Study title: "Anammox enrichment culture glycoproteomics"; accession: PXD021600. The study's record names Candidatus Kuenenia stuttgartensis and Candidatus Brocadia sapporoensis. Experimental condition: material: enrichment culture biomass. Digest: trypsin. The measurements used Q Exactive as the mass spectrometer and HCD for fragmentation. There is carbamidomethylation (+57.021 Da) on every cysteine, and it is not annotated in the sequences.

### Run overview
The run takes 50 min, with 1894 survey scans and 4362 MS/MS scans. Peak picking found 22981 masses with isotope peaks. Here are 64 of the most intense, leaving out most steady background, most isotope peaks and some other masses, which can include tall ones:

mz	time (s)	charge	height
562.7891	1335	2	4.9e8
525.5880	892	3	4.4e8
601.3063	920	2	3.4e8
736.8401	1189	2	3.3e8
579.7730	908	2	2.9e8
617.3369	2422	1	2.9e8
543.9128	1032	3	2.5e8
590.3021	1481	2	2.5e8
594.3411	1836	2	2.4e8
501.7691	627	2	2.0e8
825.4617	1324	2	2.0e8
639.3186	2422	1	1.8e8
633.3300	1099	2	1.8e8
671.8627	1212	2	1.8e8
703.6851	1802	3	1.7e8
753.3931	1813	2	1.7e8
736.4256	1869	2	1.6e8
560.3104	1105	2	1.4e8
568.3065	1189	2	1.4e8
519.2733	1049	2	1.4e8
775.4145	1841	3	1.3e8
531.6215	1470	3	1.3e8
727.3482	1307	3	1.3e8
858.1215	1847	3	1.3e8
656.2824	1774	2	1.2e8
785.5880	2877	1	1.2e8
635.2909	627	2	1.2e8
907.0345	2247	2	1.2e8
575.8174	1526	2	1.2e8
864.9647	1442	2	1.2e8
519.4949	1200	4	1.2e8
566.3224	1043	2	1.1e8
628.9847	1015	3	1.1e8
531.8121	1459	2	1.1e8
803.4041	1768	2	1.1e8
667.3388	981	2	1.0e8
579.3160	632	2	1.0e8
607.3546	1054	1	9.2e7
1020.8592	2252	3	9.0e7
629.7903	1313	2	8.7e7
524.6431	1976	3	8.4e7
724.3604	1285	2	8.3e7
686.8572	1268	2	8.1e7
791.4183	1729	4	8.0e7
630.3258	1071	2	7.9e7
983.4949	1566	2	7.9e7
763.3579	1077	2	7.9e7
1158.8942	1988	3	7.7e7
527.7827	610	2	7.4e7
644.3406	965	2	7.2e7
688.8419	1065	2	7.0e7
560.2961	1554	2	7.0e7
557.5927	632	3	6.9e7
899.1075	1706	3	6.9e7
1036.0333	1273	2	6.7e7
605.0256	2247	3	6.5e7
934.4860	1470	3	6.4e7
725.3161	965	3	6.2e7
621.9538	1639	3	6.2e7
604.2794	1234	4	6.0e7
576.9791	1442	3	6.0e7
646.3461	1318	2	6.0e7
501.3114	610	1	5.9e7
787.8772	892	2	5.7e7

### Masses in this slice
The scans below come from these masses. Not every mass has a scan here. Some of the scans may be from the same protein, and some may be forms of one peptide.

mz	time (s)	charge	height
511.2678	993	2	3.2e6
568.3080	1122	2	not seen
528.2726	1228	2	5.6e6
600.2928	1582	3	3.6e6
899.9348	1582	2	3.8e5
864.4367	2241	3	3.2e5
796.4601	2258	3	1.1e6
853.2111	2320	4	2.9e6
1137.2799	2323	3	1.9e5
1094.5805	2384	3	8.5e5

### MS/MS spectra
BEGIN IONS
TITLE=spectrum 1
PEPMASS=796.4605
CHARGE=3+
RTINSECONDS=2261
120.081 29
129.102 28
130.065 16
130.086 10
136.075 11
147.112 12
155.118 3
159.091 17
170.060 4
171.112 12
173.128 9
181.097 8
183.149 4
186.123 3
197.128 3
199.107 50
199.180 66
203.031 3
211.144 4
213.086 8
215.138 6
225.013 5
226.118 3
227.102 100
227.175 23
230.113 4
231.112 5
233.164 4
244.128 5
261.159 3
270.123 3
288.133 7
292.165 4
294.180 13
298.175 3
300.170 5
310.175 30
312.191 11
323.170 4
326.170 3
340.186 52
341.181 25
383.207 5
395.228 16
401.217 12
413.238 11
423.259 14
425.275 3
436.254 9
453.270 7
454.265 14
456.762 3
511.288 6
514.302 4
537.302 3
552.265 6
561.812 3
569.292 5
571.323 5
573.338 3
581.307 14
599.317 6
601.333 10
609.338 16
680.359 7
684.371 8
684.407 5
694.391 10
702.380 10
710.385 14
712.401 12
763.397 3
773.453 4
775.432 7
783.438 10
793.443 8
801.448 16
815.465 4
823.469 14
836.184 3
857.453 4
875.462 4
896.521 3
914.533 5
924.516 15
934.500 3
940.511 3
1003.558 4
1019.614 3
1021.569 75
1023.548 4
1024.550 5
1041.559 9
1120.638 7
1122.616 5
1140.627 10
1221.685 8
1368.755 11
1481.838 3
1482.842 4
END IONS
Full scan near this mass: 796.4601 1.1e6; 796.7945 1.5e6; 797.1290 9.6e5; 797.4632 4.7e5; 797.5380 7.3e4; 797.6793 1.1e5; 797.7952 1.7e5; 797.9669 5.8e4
Peak assignments: y1 (147.112); y2 (310.175); y3 (423.259); y4 (609.338); y5 (710.385); y6 (823.469); y7 (924.516); y8 (1021.569); y8++ (511.288); y9 (1120.638); y10 (1221.685); y11 (1368.755); y12 (1481.838); b2 (227.175); b4 (453.270); b9 (1019.614); y1-H2O (129.102); y1-NH3 (130.086); y2-H2O (292.165); y8-H2O (1003.558); a2 (199.180); a4 (425.275); PTL-H2O internal (294.180); TVP internal (298.175); PTL internal (312.191); LPD internal (326.170); LPE internal (340.186); PDK internal (341.181); LTW-H2O internal (383.207); LTW internal (401.217); PTLT internal (413.238); LPDK internal (454.265); LTWL internal (514.302); PELPD internal (552.265); PTLTW internal (599.317); PDKLF internal (601.333); PELPDK internal (680.359); PDKLFT internal (702.380); PTLTWL internal (712.401); imm. F (120.081); imm. Y (136.075); imm. W (159.091); y12 M+1 (1482.842)
Best match: ILPELPDKLFTVPTLTWLYK
Confidence: 99%
Protein: Exported protein (KsCSTR_23350, A0A6G7GQS5, Kuenenia stuttgartiensis)

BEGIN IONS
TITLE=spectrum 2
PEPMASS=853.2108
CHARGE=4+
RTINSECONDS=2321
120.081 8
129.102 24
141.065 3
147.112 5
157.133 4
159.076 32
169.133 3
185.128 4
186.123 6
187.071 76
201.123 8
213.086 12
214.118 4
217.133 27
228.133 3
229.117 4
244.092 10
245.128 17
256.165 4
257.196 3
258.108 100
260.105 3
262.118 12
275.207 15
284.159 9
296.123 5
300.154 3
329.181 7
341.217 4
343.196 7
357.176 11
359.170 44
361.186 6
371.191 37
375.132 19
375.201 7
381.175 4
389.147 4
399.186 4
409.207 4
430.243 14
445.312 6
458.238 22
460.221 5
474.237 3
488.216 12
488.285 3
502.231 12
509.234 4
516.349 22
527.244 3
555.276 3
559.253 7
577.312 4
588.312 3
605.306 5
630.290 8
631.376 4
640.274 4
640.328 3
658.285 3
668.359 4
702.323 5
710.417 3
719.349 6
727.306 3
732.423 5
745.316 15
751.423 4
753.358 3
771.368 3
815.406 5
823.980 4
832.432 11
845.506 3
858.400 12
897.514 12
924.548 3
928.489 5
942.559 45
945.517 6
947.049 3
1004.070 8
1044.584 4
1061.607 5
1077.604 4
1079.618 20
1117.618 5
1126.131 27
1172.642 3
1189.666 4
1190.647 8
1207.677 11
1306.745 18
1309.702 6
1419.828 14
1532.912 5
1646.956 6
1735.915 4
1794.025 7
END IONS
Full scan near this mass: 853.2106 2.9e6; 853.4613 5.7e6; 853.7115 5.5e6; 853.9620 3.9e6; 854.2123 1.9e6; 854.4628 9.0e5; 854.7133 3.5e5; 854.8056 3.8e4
Peak assignments: y1 (147.112); y2 (275.207); y4 (445.312); y5 (516.349); y6 (631.376); y7 (732.423); y8 (845.506); y9 (942.559); y10 (1079.618); y11 (1207.677); y12 (1306.745); y13 (1419.828); y13++ (710.417); y14 (1532.912); y15 (1646.956); y15++ (823.980); y16 (1794.025); y16++ (897.514); y17++ (947.049); y18++ (1004.070); y19++ (1077.604); y20++ (1126.131); b2 (187.071); b3 (258.108); b4 (371.191); b5 (502.231); b6 (559.253); b7 (630.290); b8 (745.316); b9 (858.400); y1-H2O (129.102); y2-H2O (257.196); y9-H2O (924.548); y10-H2O (1061.607); y11-H2O (1189.666); y11-NH3 (1190.647); y20-NH3++ (1117.618); b8-H2O (727.306); a2 (159.076); a4 (343.196); a5 (474.237); AL-CO internal (157.133); AL internal (185.128); NV-CO internal (186.123); IS internal (201.123); NV internal (214.118); PF-CO internal (217.133); NL internal (228.133); DI internal (229.117); GAD internal (244.092); PF internal (245.128); AAL internal (256.165); MGA internal (260.105); FN internal (262.118); ADI internal (300.154); NLL internal (341.217); GADI internal (357.176); PFN internal (359.170); FNV internal (361.186); MGAD internal (375.132); FNL internal (375.201); PFNV internal (458.238); FNLL internal (488.285); PLTDAG internal (555.276); PFNVF internal (605.306); PFNVFN internal (719.349); imm. F (120.081)
Best match: DAALMGADISTIPFNVFNLLVQHPLTDAGIKK
Confidence: 99%
Protein: Probable transaldolase (fsaA, Q1Q794, Kuenenia stuttgartiensis)

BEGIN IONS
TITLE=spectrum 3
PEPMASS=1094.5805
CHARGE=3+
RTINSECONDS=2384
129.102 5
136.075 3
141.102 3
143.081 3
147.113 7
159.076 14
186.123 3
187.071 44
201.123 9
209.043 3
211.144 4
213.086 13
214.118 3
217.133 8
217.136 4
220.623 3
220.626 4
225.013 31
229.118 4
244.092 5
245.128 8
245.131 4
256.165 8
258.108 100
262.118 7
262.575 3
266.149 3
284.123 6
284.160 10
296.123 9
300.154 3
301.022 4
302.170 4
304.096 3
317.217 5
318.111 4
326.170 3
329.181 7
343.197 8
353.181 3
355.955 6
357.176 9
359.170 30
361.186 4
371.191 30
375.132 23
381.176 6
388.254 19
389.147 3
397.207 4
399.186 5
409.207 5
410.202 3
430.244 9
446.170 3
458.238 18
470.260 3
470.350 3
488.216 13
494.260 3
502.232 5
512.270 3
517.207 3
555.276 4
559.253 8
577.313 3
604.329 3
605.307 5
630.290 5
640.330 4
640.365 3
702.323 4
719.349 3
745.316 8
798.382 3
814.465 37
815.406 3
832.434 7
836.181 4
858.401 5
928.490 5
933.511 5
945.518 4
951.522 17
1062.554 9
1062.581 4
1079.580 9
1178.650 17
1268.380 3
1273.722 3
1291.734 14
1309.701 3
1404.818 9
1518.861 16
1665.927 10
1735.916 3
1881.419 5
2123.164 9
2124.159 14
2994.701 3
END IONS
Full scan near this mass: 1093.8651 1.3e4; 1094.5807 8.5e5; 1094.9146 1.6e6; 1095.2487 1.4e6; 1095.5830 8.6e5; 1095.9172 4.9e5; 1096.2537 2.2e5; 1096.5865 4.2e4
Compared with scan 2, the neutral mass is about 128.09 Da lighter. The peaks in common include that scan's b3, b4, b5, b6, b7, b8, b9 and y1. Moved by the same mass: that scan's y4 to 317.217 (y3 here), y5 to 388.254 (y4 here), y7 to 604.329 (y6 here), y9 to 814.465 (y8 here), y10 to 951.522 (y9 here).
Peak assignments: y1 (147.113); y3 (317.217); y4 (388.254); y6 (604.329); y8 (814.465); y9 (951.522); y10 (1079.580); y11 (1178.650); y12 (1291.734); y13 (1404.818); y14 (1518.861); y15 (1665.927); y19 (2123.164); b2 (187.071); b3 (258.108); b4 (371.191); b5 (502.232); b6 (559.253); b7 (630.290); b8 (745.316); b9 (858.401); y1-H2O (129.102); y9-H2O (933.511); y10-NH3 (1062.554); y12-H2O (1273.722); b4-H2O (353.181); a2 (159.076); a4 (343.197); AA internal (143.081); NV-CO internal (186.123); IS internal (201.123); IP internal (211.144); NV internal (214.118); PF-CO internal (217.133); LM-CO internal (217.136); DI internal (229.118); GAD internal (244.092); PF internal (245.128); LM internal (245.131); AAL internal (256.165); FN internal (262.118); IST-H2O internal (284.160); ADI internal (300.154); IST internal (302.170); GADI internal (357.176); PFN internal (359.170); FNV internal (361.186); MGAD internal (375.132); PFNV internal (458.238); PLTDAG internal (555.276); PFNVF internal (605.307); PFNVFN internal (719.349); y19 M+1 (2124.159)
Best match: DAALMGADISTIPFNVFNLLVQHPLTDAGIK
Confidence: 99%
Protein: Probable transaldolase (fsaA, Q1Q794, Kuenenia stuttgartiensis)

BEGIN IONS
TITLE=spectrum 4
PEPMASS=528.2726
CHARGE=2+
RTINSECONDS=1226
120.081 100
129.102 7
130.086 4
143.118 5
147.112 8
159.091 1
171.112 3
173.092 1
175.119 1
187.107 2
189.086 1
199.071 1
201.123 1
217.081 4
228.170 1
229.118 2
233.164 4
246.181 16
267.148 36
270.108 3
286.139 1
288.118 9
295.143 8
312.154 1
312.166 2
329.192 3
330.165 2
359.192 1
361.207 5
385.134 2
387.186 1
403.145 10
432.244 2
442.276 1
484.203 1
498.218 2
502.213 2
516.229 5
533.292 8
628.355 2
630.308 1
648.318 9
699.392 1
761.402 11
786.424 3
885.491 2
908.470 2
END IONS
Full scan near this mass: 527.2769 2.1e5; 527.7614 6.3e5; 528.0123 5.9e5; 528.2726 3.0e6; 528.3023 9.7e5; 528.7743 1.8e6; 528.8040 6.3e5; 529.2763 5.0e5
Peak assignments: y1 (147.112); y2 (246.181); y3 (361.207); y4 (432.244); y5 (533.292); y5++ (267.148); y6 (648.318); y7 (761.402); y8 (908.470); b2 (295.143); y1-H2O (129.102); y1-NH3 (130.086); y2-H2O (228.170); y6-H2O (630.308); TA internal (173.092); DT-CO internal (189.086); DT-H2O internal (199.071); ID-CO internal (201.123); DT internal (217.081); ID internal (229.118); DTA-H2O internal (270.108); ADV internal (286.139); DTA internal (288.118); IDT-H2O internal (312.154); IDT internal (330.165); TADV internal (387.186); DTAD internal (403.145); imm. F (120.081)
Best match: FFIDTADVK
Confidence: 99%
Protein: Probable transaldolase (fsaA, Q1Q794, Kuenenia stuttgartiensis)

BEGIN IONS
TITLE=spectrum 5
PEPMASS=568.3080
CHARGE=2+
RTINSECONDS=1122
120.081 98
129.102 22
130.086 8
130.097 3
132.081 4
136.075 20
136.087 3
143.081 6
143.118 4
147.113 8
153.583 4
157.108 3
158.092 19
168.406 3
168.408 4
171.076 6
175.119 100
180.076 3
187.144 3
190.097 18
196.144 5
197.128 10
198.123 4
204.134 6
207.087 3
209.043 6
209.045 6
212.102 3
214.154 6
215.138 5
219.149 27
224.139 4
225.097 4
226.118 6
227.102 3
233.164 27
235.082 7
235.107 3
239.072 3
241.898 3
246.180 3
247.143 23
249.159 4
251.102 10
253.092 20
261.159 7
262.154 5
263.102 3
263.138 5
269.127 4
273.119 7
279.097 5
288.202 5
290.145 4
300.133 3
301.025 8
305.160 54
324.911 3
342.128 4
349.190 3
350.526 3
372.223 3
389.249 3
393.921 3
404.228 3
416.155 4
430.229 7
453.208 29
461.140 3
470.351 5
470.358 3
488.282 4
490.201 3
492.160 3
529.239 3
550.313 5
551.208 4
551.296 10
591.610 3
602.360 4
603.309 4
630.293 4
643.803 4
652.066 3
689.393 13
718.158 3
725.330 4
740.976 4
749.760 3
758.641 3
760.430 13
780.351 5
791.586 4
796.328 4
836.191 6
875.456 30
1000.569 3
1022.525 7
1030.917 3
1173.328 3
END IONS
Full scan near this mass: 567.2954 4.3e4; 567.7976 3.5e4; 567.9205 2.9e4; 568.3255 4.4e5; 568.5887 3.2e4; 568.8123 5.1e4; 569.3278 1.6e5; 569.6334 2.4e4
Peak assignments: y1 (175.119); y2 (288.202); y3 (389.249); y5 (602.360); y6 (689.393); y7 (760.430); y8 (875.456); y9 (1022.525); b2 (261.159); y1-H2O (157.108); y1-NH3 (158.092); y3-NH3 (372.223); b6-H2O (630.293); a2 (233.164); ASN internal (273.119); imm. F (120.081)
Best match: LFDASNVTIR
Confidence: 99%
Protein: Exported protein (KsCSTR_23350, A0A6G7GQS5, Kuenenia stuttgartiensis)

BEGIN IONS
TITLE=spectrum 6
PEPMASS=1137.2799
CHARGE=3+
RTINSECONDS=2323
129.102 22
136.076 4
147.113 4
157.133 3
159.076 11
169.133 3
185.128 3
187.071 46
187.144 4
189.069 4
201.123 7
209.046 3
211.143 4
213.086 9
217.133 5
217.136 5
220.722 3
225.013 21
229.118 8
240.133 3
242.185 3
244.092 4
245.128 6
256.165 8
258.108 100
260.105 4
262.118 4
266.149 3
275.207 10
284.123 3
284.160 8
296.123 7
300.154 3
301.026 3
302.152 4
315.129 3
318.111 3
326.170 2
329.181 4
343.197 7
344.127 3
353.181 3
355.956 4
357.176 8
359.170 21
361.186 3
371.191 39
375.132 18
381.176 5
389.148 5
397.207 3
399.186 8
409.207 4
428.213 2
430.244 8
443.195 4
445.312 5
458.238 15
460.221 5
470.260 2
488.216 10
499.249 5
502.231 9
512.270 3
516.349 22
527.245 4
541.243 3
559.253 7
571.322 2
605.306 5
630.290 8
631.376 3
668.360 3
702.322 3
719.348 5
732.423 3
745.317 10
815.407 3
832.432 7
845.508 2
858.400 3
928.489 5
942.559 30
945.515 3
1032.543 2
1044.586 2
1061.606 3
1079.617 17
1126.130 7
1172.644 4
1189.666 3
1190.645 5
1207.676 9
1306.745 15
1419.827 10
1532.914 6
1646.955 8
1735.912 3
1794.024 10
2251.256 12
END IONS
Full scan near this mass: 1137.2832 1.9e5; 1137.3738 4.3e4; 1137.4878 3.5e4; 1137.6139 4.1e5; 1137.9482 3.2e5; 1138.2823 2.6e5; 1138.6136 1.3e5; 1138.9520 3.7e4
Same neutral mass as scan 2, in a different charge state and at about the same time. Shared peaks include scan 2's y10, y11, y12, y13, y14, y15, y16 and y20++.
Peak assignments: y1 (147.113); y2 (275.207); y4 (445.312); y5 (516.349); y6 (631.376); y7 (732.423); y8 (845.508); y9 (942.559); y10 (1079.617); y11 (1207.676); y12 (1306.745); y13 (1419.827); y14 (1532.914); y15 (1646.955); y16 (1794.024); y20 (2251.256); y20++ (1126.130); b2 (187.071); b3 (258.108); b4 (371.191); b5 (502.231); b6 (559.253); b7 (630.290); b8 (745.317); b9 (858.400); y1-H2O (129.102); y10-H2O (1061.606); y11-H2O (1189.666); y11-NH3 (1190.645); b4-H2O (353.181); b6-H2O (541.243); a2 (159.076); a4 (343.197); AL-CO internal (157.133); AL internal (185.128); MG internal (189.069); IS internal (201.123); IP internal (211.143); PF-CO internal (217.133); DI internal (229.118); IK internal (242.185); GAD internal (244.092); PF internal (245.128); AAL internal (256.165); MGA internal (260.105); FN internal (262.118); ADI internal (300.154); LMG internal (302.152); GADI internal (357.176); PFN internal (359.170); FNV internal (361.186); MGAD internal (375.132); PFNV internal (458.238); PFNVF internal (605.306); PFNVFN internal (719.348)
Best match: DAALMGADISTIPFNVFNLLVQHPLTDAGIKK
Confidence: 99%
Protein: Probable transaldolase (fsaA, Q1Q794, Kuenenia stuttgartiensis)

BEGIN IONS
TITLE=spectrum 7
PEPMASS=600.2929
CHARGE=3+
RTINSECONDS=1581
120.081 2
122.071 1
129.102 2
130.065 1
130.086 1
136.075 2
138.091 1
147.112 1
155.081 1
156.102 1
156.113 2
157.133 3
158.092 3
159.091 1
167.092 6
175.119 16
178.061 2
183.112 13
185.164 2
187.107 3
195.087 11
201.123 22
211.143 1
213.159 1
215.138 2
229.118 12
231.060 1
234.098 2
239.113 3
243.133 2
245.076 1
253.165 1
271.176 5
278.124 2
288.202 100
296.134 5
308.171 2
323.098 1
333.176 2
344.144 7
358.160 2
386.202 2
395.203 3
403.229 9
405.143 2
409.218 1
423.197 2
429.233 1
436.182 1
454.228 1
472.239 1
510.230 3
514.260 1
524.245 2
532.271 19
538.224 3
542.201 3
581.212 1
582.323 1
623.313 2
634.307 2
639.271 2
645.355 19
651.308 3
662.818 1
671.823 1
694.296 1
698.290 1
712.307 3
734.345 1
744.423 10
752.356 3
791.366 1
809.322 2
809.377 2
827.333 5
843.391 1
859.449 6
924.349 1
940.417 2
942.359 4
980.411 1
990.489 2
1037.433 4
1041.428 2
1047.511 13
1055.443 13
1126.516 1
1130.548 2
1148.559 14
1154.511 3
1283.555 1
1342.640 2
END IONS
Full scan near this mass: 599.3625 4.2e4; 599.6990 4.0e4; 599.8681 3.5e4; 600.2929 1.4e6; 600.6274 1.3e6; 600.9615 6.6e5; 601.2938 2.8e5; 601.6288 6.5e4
Peak assignments: y1 (175.119); y2 (288.202); y3 (403.229); y4 (532.271); y5 (645.355); y6 (744.423); y7 (859.449); y8 (990.489); y9 (1047.511); y10 (1148.559); y12 (1342.640); y12++ (671.823); y15++ (843.391); b2 (229.118); b3 (344.144); b6 (651.308); b7 (752.356); b8 (809.377); b9 (940.417); b10 (1055.443); b11 (1154.511); b12++ (634.307); y1-NH3 (158.092); y2-NH3 (271.176); y3-NH3 (386.202); y4-H2O (514.260); y10-H2O (1130.548); y12-H2O++ (662.818); b7-H2O (734.345); b8-H2O (791.366); b10-H2O (1037.433); a2 (201.123); a6 (623.313); a11 (1126.516); GH-CO internal (167.092); VI-CO internal (185.164); GH internal (195.087); VI internal (213.159); IE-CO internal (215.138); DD internal (231.060); HT internal (239.113); IE internal (243.133); ED internal (245.076); GHT-H2O internal (278.124); GHT internal (296.134); IGH internal (308.171); IED internal (358.160); TGMD internal (405.143); IGHT internal (409.218); DIGH internal (423.197)
Best match: LDDIGHTGMDVIEDIR
Confidence: 99%
Protein: Probable transaldolase (fsaA, Q1Q794, Kuenenia stuttgartiensis)

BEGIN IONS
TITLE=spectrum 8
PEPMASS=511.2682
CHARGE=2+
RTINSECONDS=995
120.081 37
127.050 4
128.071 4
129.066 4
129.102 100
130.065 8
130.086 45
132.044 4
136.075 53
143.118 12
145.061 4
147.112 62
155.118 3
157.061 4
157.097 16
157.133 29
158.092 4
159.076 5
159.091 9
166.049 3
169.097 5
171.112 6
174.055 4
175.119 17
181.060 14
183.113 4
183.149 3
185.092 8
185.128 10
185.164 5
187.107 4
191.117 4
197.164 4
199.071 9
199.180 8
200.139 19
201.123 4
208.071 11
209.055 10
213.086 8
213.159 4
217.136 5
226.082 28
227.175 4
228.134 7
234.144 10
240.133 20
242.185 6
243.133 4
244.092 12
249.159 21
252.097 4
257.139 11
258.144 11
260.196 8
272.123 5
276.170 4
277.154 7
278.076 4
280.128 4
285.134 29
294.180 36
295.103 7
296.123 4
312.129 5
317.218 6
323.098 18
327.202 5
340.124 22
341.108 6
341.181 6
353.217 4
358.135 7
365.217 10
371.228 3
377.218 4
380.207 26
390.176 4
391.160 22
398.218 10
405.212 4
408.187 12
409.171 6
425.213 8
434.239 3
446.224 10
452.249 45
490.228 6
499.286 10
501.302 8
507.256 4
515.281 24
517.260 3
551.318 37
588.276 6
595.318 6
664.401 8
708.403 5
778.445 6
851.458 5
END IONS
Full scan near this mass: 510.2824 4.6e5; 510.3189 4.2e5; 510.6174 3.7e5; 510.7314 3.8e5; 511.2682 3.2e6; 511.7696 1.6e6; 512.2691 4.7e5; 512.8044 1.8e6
Peak assignments: y1 (147.112); y2 (294.180); y3 (365.217); y4 (452.249); y5 (551.318); y6 (664.401); y7 (778.445); b2 (244.092); b3 (358.135); y1-H2O (129.102); y1-NH3 (130.086); y2-H2O (276.170); y2-NH3 (277.154); y4-H2O (434.239); b2-H2O (226.082); b3-H2O (340.124); b3-NH3 (341.108); VSA-H2O internal (240.133); VSA internal (258.144); NIV internal (327.202); IVSA internal (371.228); VSAF internal (405.212); imm. F (120.081)
Best match: ENNIVSAFK
Confidence: 99%
Protein: L-2-amino-thiazoline-4-carboxylic acid hydrolase (kuste2771, Q1Q0K5, Kuenenia stuttgartiensis)

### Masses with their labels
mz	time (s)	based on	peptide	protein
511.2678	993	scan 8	ENNIVSAFK	L-2-amino-thiazoline-4-carboxylic acid hydrolase (Q1Q0K5)
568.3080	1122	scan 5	LFDASNVTIR	Exported protein (A0A6G7GQS5)
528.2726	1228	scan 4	FFIDTADVK	fsaA
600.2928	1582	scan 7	LDDIGHTGMDVIEDIR	fsaA
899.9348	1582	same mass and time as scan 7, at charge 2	LDDIGHTGMDVIEDIR	fsaA
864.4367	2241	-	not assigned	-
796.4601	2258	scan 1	ILPELPDKLFTVPTLTWLYK	Exported protein (A0A6G7GQS5)
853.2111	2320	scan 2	DAALMGADISTIPFNVFNLLVQHPLTDAGIKK	fsaA
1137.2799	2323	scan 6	DAALMGADISTIPFNVFNLLVQHPLTDAGIKK	fsaA
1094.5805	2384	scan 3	DAALMGADISTIPFNVFNLLVQHPLTDAGIK	fsaA

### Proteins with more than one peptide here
- Scans 1 and 5: 2 peptides of Exported protein (KsCSTR_23350, A0A6G7GQS5, Kuenenia stuttgartiensis). These scans cover residues 158-177 and 294-303 of its 473 residues.
- Scans 2, 3, 4, 6 and 7: 4 peptides of Probable transaldolase (fsaA, Q1Q794, Kuenenia stuttgartiensis). These scans cover residues 3-11, 133-148 and 173-204 of its 215 residues.